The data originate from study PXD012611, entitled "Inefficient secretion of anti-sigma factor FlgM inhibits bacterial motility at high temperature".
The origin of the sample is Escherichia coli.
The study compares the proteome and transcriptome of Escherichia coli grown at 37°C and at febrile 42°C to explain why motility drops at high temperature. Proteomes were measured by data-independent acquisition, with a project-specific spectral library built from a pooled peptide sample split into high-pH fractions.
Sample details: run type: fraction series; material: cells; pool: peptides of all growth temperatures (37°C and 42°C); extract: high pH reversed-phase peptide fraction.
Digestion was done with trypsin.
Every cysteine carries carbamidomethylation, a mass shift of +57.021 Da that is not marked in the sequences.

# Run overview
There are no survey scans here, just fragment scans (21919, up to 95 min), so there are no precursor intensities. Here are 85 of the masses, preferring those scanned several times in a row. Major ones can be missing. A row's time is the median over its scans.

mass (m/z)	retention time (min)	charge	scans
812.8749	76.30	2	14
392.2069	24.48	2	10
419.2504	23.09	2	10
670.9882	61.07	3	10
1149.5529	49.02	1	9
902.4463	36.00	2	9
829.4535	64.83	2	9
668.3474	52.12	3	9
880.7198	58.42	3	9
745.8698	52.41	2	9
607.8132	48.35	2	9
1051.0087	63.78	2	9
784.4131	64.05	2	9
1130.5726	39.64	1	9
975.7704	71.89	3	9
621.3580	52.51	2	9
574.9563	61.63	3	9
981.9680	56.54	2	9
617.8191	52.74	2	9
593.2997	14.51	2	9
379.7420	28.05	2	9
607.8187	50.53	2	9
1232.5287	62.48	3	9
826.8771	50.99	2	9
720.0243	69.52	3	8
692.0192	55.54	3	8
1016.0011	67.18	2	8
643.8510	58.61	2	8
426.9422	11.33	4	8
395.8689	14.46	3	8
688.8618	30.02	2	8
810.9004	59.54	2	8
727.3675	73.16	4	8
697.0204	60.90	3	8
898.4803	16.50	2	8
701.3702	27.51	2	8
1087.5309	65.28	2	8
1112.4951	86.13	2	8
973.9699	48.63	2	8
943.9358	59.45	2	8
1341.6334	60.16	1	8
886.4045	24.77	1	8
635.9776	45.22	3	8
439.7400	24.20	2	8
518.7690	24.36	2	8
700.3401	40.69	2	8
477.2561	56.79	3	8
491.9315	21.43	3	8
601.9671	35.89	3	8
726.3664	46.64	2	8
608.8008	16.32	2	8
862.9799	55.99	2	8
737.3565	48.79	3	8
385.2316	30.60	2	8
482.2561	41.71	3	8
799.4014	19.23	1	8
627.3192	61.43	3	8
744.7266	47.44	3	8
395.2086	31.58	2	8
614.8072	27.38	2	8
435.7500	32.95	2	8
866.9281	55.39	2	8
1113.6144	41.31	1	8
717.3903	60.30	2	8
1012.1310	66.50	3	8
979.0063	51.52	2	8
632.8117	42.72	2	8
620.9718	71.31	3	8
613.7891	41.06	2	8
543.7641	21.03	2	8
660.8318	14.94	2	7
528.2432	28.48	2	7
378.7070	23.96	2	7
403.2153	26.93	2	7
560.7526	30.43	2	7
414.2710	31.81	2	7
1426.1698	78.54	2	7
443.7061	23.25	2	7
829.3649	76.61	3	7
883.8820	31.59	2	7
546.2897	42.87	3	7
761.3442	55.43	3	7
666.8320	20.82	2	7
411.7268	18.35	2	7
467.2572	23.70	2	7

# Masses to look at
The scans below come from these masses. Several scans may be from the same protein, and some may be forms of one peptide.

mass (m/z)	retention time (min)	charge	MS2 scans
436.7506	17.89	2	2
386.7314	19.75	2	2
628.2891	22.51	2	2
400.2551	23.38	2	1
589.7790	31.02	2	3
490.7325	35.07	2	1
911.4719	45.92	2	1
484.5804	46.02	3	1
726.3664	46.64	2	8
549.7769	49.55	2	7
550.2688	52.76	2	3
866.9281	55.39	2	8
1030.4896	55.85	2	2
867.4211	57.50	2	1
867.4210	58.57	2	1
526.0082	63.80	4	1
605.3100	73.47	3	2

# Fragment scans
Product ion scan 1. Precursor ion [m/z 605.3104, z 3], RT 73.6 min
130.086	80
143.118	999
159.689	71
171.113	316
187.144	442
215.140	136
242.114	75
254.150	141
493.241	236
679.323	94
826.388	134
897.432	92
Peak labels: y5+ 493.241 | y6+ +W 679.323 | y7+ +F 826.388 | y8+ +A 897.432 | b2+ +GI 171.113 | y1-NH3+ 130.086 | b3-H2O+ 254.150 | a2+ 143.118 | internal IT-CO 187.144 | internal IT 215.140
Candidate peptides:
#1 GITITSAATTAFWSGMAK	0.90
Protein: Elongation factor G (fusA, P0A6N0)

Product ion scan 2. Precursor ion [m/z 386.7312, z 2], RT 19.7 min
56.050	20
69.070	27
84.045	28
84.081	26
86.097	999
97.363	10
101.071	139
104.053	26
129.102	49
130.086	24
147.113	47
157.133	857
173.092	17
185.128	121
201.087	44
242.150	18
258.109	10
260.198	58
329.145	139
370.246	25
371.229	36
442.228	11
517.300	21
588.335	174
Peak labels: y1+ +K 147.113 | y2+ +L 260.198 | y4+ +EQ 517.300 | y5+ +A 588.335 | b2+ +AI 185.128 | y1-H2O+ 129.102 | y1-NH3+ 130.086 | y3-H2O+ 370.246 | y3-NH3+ 371.229 | a2+ 157.133 | internal AE-CO 173.092 | internal AE 201.087 | internal QL 242.150 | internal EQ 258.109 | internal AEQ 329.145 | internal IAEQ 442.228 | E-H2O immonium 84.045 | K-NH3 immonium 84.081 | L/I immonium 86.097 | Q immonium 101.071
Candidate peptides:
#1 AIAEQLK	0.95
Protein: Large ribosomal subunit protein uL18 (rplR, P0C020)

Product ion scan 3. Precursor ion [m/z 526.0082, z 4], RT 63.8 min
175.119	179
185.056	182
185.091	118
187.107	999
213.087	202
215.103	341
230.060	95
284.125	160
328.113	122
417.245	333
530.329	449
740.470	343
Peak labels: y1+ +R 175.119 | y3+ +LE 417.245 | y4+ +I 530.329 | y6+ +PI 740.470 | b2+ +DV 215.103 | a2+ 187.107 | internal DP-CO 185.091 | internal DP 213.087 | internal PDA 284.125 | internal DPD 328.113
Candidate peptides:
#1 DVTTGDTLCDPDAPIILER	0.90
Protein: Elongation factor G (fusA, P0A6N0)

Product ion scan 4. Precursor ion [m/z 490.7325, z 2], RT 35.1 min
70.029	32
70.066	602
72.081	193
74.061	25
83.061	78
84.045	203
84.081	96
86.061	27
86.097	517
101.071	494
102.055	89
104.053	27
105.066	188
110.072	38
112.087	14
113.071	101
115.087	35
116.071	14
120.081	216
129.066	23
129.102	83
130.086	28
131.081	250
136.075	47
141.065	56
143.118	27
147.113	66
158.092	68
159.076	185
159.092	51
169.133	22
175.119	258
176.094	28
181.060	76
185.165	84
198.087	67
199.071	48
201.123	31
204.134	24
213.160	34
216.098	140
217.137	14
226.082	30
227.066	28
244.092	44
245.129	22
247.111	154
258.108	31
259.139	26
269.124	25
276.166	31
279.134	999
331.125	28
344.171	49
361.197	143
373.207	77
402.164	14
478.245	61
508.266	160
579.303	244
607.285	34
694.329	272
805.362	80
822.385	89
Peak labels: y1+ +R 175.119 | y2+ +W 361.197 | y3+ +F 508.266 | y4+ +A 579.303 | y5+ +D 694.329 | y6+ +Q 822.385 | b2+ +AS 159.076 | b4+ +QD 402.164 | y1-NH3+ 158.092 | y2-NH3+ 344.171 | y6-NH3+ 805.362 | b2-H2O+ 141.065 | b3-H2O+ 269.124 | a2+ 131.081 | a3+ 259.139 | internal SQD 331.125 | Q-NH3 immonium 84.045 | Q immonium 101.071 | R-NH3 immonium 112.087 | F immonium 120.081 | W immonium 159.092
Candidate peptides:
#1 ASQDAFWR	0.99
Protein: 5-oxoprolinase subunit C (pxpC, P75745)

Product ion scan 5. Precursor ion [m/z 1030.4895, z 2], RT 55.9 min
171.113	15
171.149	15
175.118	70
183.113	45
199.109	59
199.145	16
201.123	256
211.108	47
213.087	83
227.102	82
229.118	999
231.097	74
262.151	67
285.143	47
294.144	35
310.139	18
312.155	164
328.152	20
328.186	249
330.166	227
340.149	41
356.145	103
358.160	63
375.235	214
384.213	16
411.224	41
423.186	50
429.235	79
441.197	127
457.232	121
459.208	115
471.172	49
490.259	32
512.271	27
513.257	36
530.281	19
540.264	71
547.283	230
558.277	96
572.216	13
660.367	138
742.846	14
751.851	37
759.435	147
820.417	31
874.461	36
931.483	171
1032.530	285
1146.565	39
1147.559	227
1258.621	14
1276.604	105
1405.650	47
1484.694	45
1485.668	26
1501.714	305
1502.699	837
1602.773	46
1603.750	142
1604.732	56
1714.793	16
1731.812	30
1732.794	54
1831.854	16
Peak labels: y1+ +R 175.118 | y2+ +S 262.151 | y3+ +L 375.235 | y4+ +D 490.259 | y5+ +G 547.283 | y6+ +I 660.367 | y7+ +V 759.435 | y8+ +D 874.461 | y9+ +G 931.483 | y10+ +T 1032.530 | y11+ +N[Deamidated] 1147.559 | y12+ +E 1276.604 | y13+ +E 1405.650 | y14+ +P 1502.699 | y14++ 751.851 | y15+ +T 1603.750 | y16+ +E 1732.794 | y17+ +V 1831.854 | b2+ +VE 229.118 | b3+ +V 328.186 | b4+ +E 457.232 | b5+ +T 558.277 | y14-H2O+ 1484.694 | y14-NH3+ 1485.668 | y14-H2O++ 742.846 | b2-H2O+ 211.108 | b5-H2O+ 540.264 | a2+ 201.123 | a4+ 429.235 | a5+ 530.281 | internal IG 171.113 | internal TP 199.109 | internal ET-H2O 213.087 | internal PE 227.102 | internal ET 231.097 | internal ETP-H2O 310.139 | internal VET-H2O 312.155 | internal ETP 328.152 | internal VET 330.166 | internal EVE-H2O 340.149 | internal PEE 356.145 | internal EVE 358.160 | internal EVET 459.208 | internal PEEN[Deamidated] 471.172 | internal PEEN[Deamidated]T 572.216
Candidate peptides:
#1 VEVETPEEN[Deamidated]TGDVIGDLSR	0.99
Protein: Elongation factor G (fusA, P0A6N0)

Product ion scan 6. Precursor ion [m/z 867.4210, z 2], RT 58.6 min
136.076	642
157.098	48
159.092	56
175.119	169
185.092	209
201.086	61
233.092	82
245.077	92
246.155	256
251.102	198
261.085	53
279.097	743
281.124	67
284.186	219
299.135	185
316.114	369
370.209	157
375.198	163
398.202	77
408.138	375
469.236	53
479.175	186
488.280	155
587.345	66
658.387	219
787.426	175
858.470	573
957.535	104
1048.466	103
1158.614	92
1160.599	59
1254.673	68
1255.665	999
Peak labels: y1+ +R 175.119 | y2+ +A 246.155 | y3+ +E 375.198 | y4+ +I 488.280 | y5+ +V 587.345 | y6+ +A 658.387 | y7+ +Q[Deamidated] 787.426 | y8+ +A 858.470 | y9+ +V 957.535 | y11+ +SN 1158.614 | y12+ +P 1255.665 | b2+ +YD 279.097 | b3+ +E 408.138 | b4+ +A 479.175 | b2-H2O+ 261.085 | a2+ 251.102 | internal PS-CO 157.098 | internal PS 185.092 | internal EA 201.086 | internal DE 245.077 | internal PSN-H2O 281.124 | internal PSN 299.135 | internal DEA 316.114 | internal PSNV 398.202 | Y immonium 136.076
Candidate peptides:
#1 YDEAPSNVAQ[Deamidated]AVIEAR	0.99
Protein: Elongation factor G (fusA, P0A6N0)

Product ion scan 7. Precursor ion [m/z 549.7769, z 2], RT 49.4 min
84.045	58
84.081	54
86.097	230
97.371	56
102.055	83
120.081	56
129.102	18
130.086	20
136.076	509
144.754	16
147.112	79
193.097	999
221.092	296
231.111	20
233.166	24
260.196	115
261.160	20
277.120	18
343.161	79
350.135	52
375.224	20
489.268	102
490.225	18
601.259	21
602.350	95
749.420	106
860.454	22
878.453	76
Peak labels: y1+ +K 147.112 | y2+ +I 260.196 | y3+ +D 375.224 | y4+ +N 489.268 | y5+ +I 602.350 | y6+ +F 749.420 | y7+ +E 878.453 | b2+ +GY 221.092 | b3+ +E 350.135 | y1-H2O+ 129.102 | y1-NH3+ 130.086 | y7-H2O+ 860.454 | a2+ 193.097 | internal FI-CO 233.166 | internal FI 261.160 | internal EF 277.120 | internal IND 343.161 | E-H2O immonium 84.045 | K-NH3 immonium 84.081 | L/I immonium 86.097 | E immonium 102.055 | F immonium 120.081 | Y immonium 136.076
Candidate peptides:
#1 GYEFINDIK	0.99
Protein: Elongation factor G (fusA, P0A6N0)

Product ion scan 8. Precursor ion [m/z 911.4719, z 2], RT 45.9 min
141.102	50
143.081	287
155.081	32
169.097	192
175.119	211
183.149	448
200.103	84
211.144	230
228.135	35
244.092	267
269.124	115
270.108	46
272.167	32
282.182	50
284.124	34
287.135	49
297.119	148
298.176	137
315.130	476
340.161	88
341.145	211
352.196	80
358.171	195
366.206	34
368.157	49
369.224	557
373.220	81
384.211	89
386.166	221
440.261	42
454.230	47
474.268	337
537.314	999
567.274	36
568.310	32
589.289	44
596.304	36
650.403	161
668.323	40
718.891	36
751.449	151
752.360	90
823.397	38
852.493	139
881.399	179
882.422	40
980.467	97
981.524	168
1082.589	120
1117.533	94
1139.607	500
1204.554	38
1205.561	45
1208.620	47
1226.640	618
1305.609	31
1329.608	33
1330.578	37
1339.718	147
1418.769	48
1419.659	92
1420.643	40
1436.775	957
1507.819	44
Peak labels: y1+ +R 175.119 | y3+ +PP 369.224 | y4+ +A 440.261 | y5+ +P 537.314 | y6+ +L 650.403 | y7+ +T 751.449 | y8+ +T 852.493 | y10+ +TE 1082.589 | y11+ +G 1139.607 | y12+ +S 1226.640 | y13+ +L 1339.718 | y14+ +P 1436.775 | y14++ 718.891 | y15+ +A 1507.819 | b2+ +AA 143.081 | b3+ +G 200.103 | b4+ +D 315.130 | b5+ +A 386.166 | b7+ +PL 596.304 | y3-NH3+ 352.196 | y12-H2O+ 1208.620 | y14-H2O+ 1418.769 | b4-H2O+ 297.119 | b5-H2O+ 368.157 | b10-H2O+ 823.397 | a4+ 287.135 | a5+ 358.171 | a7+ 568.310 | internal AP-CO 141.102 | internal AP 169.097 | internal PL-CO 183.149 | internal PL 211.144 | internal AGD 244.092 | internal APL 282.182 | internal DAP 284.124 | internal PLS 298.176 | internal GDAP 341.145
Candidate peptides:
#1 AAGDAPLSGTETTLPAPPR	0.99
Protein: Uncharacterized protein YidR (yidR, P31455)

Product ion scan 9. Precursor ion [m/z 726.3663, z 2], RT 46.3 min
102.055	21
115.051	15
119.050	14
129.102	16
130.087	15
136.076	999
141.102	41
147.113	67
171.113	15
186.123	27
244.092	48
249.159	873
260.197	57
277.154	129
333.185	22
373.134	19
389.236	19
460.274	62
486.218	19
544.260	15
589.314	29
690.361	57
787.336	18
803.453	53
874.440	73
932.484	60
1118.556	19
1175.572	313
Peak labels: y1+ +K 147.113 | y2+ +I 260.197 | y3+ +E 389.236 | y4+ +A 460.274 | y5+ +E 589.314 | y6+ +T 690.361 | y7+ +L 803.453 | y8+ +E 932.484 | y10+ +GE 1118.556 | y11+ +G 1175.572 | b2+ +YL 277.154 | y1-H2O+ 129.102 | y1-NH3+ 130.087 | a2+ 249.159 | internal GG 115.051 | internal LG 171.113 | internal GGE 244.092 | internal GGEE 373.134 | E immonium 102.055 | Y immonium 136.076
Candidate peptides:
#1 YLGGEELTEAEIK	0.99
Protein: Elongation factor G (fusA, P0A6N0)

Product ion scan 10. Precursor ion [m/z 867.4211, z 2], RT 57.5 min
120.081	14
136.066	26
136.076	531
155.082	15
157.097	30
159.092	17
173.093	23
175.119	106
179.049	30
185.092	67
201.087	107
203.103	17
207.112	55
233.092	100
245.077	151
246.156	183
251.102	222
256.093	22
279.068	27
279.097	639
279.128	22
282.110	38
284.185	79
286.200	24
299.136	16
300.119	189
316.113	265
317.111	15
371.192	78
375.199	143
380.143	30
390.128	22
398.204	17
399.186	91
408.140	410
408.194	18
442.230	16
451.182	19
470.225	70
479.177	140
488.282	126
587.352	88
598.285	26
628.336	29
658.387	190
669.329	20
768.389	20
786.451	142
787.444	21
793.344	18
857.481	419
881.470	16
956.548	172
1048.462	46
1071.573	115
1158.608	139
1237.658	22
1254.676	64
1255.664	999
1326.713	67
Same precursor as scan 6. A modification may sit on another residue here, which would move the fragments between the two sites. The peaks in common include that scan's y1+, y2+, y3+, y4+, y5+, y6+, y11+ and y12+.
Peak labels: y1+ +R 175.119 | y2+ +A 246.156 | y3+ +E 375.199 | y4+ +I 488.282 | y5+ +V 587.352 | y6+ +A 658.387 | y7+ +Q 786.451 | y8+ +A 857.481 | y9+ +V 956.548 | y10+ +N[Deamidated] 1071.573 | y11+ +S 1158.608 | y12+ +P 1255.664 | y12++ 628.336 | y13+ +A 1326.713 | b2+ +YD 279.097 | b3+ +E 408.140 | b4+ +A 479.177 | y12-H2O+ 1237.658 | b3-H2O+ 390.128 | a2+ 251.102 | a3+ 380.143 | a4+ 451.182 | internal PS-CO 157.097 | internal EA-CO 173.093 | internal PS 185.092 | internal EA 201.087 | internal DE 245.077 | internal PSN[Deamidated]-H2O 282.110 | internal PSN[Deamidated] 300.119 | internal DEA 316.113 | internal PSN[Deamidated]V 399.186 | internal PSN[Deamidated]VA 470.225 | internal PSN[Deamidated]VAQ 598.285 | Y immonium 136.076
Candidate peptides:
#1 YDEAPSN[Deamidated]VAQAVIEAR	0.99
Protein: Elongation factor G (fusA, P0A6N0)

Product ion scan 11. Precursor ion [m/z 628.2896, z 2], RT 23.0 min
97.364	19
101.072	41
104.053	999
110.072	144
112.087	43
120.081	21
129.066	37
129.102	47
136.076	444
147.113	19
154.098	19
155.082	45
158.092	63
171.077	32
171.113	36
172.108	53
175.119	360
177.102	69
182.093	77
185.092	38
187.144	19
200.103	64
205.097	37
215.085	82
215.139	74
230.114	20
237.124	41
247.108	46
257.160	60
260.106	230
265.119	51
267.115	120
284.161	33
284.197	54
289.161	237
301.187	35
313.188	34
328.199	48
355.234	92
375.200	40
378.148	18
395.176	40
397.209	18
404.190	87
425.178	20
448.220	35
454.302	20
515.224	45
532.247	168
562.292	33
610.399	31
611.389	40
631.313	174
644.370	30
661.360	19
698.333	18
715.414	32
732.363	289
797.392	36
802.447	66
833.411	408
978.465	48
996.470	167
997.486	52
Peak labels: y1+ +R 175.119 | y3+ +GG 289.161 | y4+ +D 404.190 | y5+ +Q 532.247 | y6+ +V 631.313 | y7+ +T 732.363 | y8+ +T 833.411 | y9+ +Y 996.470 | b2+ +AG 129.066 | b3+ +M 260.106 | y1-NH3+ 158.092 | y5-NH3+ 515.224 | y9-H2O+ 978.465 | a2+ 101.072 | internal YT-CO 237.124 | internal YT-H2O 247.108 | internal YT 265.119 | M immonium 104.053 | R-NH3 immonium 112.087 | Y immonium 136.076
Candidate peptides:
#1 AGMYTTVQDGGR	0.99
Protein: 5-oxoprolinase subunit C (pxpC, P75745)

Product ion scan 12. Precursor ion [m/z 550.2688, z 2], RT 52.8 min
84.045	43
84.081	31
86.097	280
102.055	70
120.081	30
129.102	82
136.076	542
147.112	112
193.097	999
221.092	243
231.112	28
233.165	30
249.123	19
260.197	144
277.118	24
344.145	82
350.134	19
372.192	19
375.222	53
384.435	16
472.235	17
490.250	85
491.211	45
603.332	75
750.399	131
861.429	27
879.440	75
Relative to scan 7, the neutral mass is about 0.98 Da heavier. Shared peaks include scan 7's b2+, b3+, y1+, y2+ and y3+. Moved by the same mass: that scan's y4+ to 490.250, y5+ to 603.332, y6+ to 750.399, y7+ to 879.440.
Peak labels: y1+ +K 147.112 | y2+ +I 260.197 | y3+ +D 375.222 | y4+ +N[Deamidated] 490.250 | y5+ +I 603.332 | y6+ +F 750.399 | y7+ +E 879.440 | b2+ +GY 221.092 | b3+ +E 350.134 | y1-H2O+ 129.102 | y4-H2O+ 472.235 | y7-H2O+ 861.429 | a2+ 193.097 | internal EF-CO 249.123 | internal EF 277.118 | internal IN[Deamidated]D 344.145 | internal FIN[Deamidated]D 491.211 | E-H2O immonium 84.045 | K-NH3 immonium 84.081 | L/I immonium 86.097 | E immonium 102.055 | F immonium 120.081 | Y immonium 136.076
Candidate peptides:
#1 GYEFIN[Deamidated]DIK	0.99
Protein: Elongation factor G (fusA, P0A6N0)

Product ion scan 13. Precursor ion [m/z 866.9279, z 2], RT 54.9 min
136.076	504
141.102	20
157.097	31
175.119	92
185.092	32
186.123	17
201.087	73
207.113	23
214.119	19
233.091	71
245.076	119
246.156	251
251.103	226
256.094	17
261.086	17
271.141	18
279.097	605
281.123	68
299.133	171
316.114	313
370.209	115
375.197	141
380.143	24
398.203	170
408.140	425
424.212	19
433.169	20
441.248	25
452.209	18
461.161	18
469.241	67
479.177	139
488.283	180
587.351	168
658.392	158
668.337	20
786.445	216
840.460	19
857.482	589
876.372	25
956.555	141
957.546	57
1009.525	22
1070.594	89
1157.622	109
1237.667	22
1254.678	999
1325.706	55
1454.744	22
Compared with scan 6, the neutral mass is about 0.99 Da lighter. Shared peaks include scan 6's b3+, b4+, y1+, y2+, y3+, y4+, y5+ and y6+. Shifted by that mass: scan 6's y7+ to 786.445, y8+ to 857.482, y9+ to 956.555, y11+ to 1157.622, y12+ to 1254.678.
Peak labels: y1+ +R 175.119 | y2+ +A 246.156 | y3+ +E 375.197 | y4+ +I 488.283 | y5+ +V 587.351 | y6+ +A 658.392 | y7+ +Q 786.445 | y8+ +A 857.482 | y9+ +V 956.555 | y10+ +N 1070.594 | y11+ +S 1157.622 | y12+ +P 1254.678 | y13+ +A 1325.706 | b2+ +YD 279.097 | b3+ +E 408.140 | b4+ +A 479.177 | b8+ 876.372 | y8-NH3+ 840.460 | b2-H2O+ 261.086 | b4-H2O+ 461.161 | a2+ 251.103 | a3+ 380.143 | internal PS-CO 157.097 | internal PS 185.092 | internal NV-CO 186.123 | internal EA 201.087 | internal NV 214.119 | internal DE 245.076 | internal AQA 271.141 | internal PSN-H2O 281.123 | internal PSN 299.133 | internal DEA 316.114 | internal VAQA 370.209 | internal PSNV 398.203 | internal PSNVA 469.241 | Y immonium 136.076
Candidate peptides:
#1 YDEAPSNVAQAVIEAR	0.99
Protein: Elongation factor G (fusA, P0A6N0)

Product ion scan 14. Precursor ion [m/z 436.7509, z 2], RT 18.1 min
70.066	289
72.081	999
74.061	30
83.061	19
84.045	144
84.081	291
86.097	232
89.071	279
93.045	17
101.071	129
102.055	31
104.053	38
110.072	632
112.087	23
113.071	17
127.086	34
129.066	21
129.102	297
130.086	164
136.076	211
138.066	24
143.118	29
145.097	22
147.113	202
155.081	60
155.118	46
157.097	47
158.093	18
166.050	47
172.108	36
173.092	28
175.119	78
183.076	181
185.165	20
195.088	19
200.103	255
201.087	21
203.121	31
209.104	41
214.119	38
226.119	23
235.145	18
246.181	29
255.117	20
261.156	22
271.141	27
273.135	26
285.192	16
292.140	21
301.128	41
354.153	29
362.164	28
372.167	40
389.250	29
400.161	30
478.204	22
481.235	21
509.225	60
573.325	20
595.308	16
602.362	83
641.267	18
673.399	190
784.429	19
Peak labels: y1+ +R 175.119 | y3+ +LT 389.250 | y6+ +GGV 602.362 | y7+ +A 673.399 | b2+ +AQ 200.103 | b3+ +A 271.141 | y1-NH3+ 158.093 | y8-NH3+ 784.429 | b2-NH3+ 183.076 | a2+ 172.108 | internal GGV 214.119 | V immonium 72.081 | T immonium 74.061 | Q-NH3 immonium 84.045 | L/I immonium 86.097 | Q immonium 101.071 | R-NH3 immonium 112.087
Candidate peptides:
#1 AQAGGVLTR	0.80
#2 AQALGKER	0.15
Protein: 3,4-dihydroxy-2-butanone 4-phosphate synthase (ribB, P0A7J1), if the peptide is right

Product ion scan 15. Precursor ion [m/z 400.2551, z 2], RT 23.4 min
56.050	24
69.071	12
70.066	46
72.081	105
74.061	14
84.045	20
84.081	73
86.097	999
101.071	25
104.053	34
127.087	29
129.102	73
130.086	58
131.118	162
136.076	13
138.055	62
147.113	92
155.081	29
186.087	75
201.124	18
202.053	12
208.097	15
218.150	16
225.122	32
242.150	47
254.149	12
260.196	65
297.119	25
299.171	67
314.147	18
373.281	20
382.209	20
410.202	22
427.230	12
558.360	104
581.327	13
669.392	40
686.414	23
Peak labels: y1+ +K 147.113 | y2+ +L 260.196 | y3+ +I 373.281 | y5+ +GQ 558.360 | y6+ +Q 686.414 | b2+ +LQ 242.150 | b3+ +G 299.171 | b4+ +Q 427.230 | y1-H2O+ 129.102 | y1-NH3+ 130.086 | y6-NH3+ 669.392 | b2-NH3+ 225.122 | b4-NH3+ 410.202 | internal QG 186.087 | internal QGQ 314.147 | Q-NH3 immonium 84.045 | K-NH3 immonium 84.081 | L/I immonium 86.097 | Q immonium 101.071
Candidate peptides:
#1 LQGQILK	0.99
Protein: 5-oxoprolinase subunit C (pxpC, P75745)

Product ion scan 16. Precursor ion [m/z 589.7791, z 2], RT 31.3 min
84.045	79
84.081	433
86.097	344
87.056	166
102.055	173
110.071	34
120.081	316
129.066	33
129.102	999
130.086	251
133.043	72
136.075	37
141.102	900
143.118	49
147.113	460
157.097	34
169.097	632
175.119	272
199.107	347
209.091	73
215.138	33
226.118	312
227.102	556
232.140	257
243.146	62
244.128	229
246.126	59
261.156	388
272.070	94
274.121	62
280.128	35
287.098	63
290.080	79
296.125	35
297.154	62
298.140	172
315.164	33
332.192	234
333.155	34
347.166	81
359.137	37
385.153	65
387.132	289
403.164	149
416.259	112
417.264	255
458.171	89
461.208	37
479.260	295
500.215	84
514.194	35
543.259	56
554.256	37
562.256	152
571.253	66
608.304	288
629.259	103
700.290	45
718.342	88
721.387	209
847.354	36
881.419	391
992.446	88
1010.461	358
Peak labels: y1+ +K 147.113 | y2+ +N 261.156 | y3+ +A 332.192 | y4+ +F 479.260 | y5+ +E 608.304 | y6+ +I 721.387 | y7+ +C 881.419 | y8+ +E 1010.461 | y9++ +P 554.256 | b2+ +AP 169.097 | b3+ +E 298.140 | b4+ +C 458.171 | b5+ +I 571.253 | b6+ +E 700.290 | y1-H2O+ 129.102 | y1-NH3+ 130.086 | y2-H2O+ 243.146 | y2-NH3+ 244.128 | y3-NH3+ 315.164 | y8-H2O+ 992.446 | b3-H2O+ 280.128 | a2+ 141.102 | a5+ 543.259 | internal PE-CO 199.107 | internal PE-H2O 209.091 | internal PE 227.102 | internal CI-CO 246.126 | internal EC-H2O 272.070 | internal CI 274.121 | internal EC 290.080 | internal FAN 333.155 | internal ECI-H2O 385.153 | internal PEC 387.132 | internal ECI 403.164 | internal PECI 500.215 | internal PECIE 629.259 | E-H2O immonium 84.045 | K-NH3 immonium 84.081 | L/I immonium 86.097 | N immonium 87.056 | E immonium 102.055 | F immonium 120.081 | C(cam) immonium 133.043
Candidate peptides:
#1 APECIEFANK	0.99
Protein: 3,4-dihydroxy-2-butanone 4-phosphate synthase (ribB, P0A7J1)

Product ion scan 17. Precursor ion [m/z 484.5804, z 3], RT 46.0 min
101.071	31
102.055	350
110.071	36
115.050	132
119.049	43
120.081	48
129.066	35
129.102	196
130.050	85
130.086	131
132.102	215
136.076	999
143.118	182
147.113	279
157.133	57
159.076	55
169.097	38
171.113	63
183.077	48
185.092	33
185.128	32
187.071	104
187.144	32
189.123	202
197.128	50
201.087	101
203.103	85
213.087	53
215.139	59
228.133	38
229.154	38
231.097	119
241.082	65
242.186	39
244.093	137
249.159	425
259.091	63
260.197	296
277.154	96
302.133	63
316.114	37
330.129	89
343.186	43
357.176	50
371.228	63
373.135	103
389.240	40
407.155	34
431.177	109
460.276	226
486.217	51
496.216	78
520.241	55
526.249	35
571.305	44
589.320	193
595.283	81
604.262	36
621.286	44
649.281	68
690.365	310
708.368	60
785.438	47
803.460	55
The same neutral mass as scan 9, in a different charge state and at about the same time. The peaks in common include scan 9's b2+, y1+, y2+, y3+, y4+, y5+ and y6+.
Peak labels: y1+ +K 147.113 | y2+ +I 260.197 | y3+ +E 389.240 | y4+ +A 460.276 | y5+ +E 589.320 | y6+ +T 690.365 | b2+ +YL 277.154 | b5+ +GGE 520.241 | b6+ +E 649.281 | y1-H2O+ 129.102 | y1-NH3+ 130.086 | y2-H2O+ 242.186 | y3-H2O+ 371.228 | y5-H2O+ 571.305 | y7-H2O+ 785.438 | a2+ 249.159 | a6+ 621.286 | internal GG 115.050 | internal LG-CO 143.118 | internal GE-CO 159.076 | internal LG 171.113 | internal EA-H2O 183.077 | internal GE 187.071 | internal LT-CO 187.144 | internal LT-H2O 197.128 | internal EA 201.087 | internal TE-CO 203.103 | internal TE-H2O 213.087 | internal LT 215.139 | internal LGG 228.133 | internal TE 231.097 | internal EE-H2O 241.082 | internal GGE 244.093 | internal EE 259.091 | internal TEA 302.133 | internal GEE 316.114 | internal EAE 330.129 | internal LGGE 357.176 | internal GGEE 373.135 | internal TEAE 431.177 | E immonium 102.055 | Y immonium 136.076
Candidate peptides:
#1 YLGGEELTEAEIK	0.99
Protein: Elongation factor G (fusA, P0A6N0)

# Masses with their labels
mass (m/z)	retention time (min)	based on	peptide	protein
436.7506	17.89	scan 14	AQAGGVLTR (uncertain)	ribB, if the peptide is right
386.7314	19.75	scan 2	AIAEQLK	rplR
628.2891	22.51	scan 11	AGMYTTVQDGGR	pxpC
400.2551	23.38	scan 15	LQGQILK	pxpC
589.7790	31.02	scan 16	APECIEFANK	ribB
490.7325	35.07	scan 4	ASQDAFWR	pxpC
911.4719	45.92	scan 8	AAGDAPLSGTETTLPAPPR	yidR
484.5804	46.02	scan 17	YLGGEELTEAEIK	fusA
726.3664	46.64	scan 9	YLGGEELTEAEIK	fusA
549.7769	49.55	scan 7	GYEFINDIK	fusA
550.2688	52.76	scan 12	GYEFIN[Deamidated]DIK	fusA
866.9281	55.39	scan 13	YDEAPSNVAQAVIEAR	fusA
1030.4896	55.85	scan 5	VEVETPEEN[Deamidated]TGDVIGDLSR	fusA
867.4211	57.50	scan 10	YDEAPSN[Deamidated]VAQAVIEAR	fusA
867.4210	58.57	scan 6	YDEAPSNVAQ[Deamidated]AVIEAR	fusA
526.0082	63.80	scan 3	DVTTGDTLCDPDAPIILER	fusA
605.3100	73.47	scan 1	GITITSAATTAFWSGMAK	fusA

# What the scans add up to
- Scans 1, 3, 5, 6, 7, 9, 10, 12, 13 and 17: 6 peptides of Elongation factor G (fusA, P0A6N0). These scans cover residues 60-77, 237-249, 390-408, 533-541, 619-637 and 687-702 of its 704 residues.
- Scans 4, 11 and 15: 3 peptides of 5-oxoprolinase subunit C (pxpC, P75745). These scans cover residues 7-18, 188-195 and 211-217 of its 310 residues.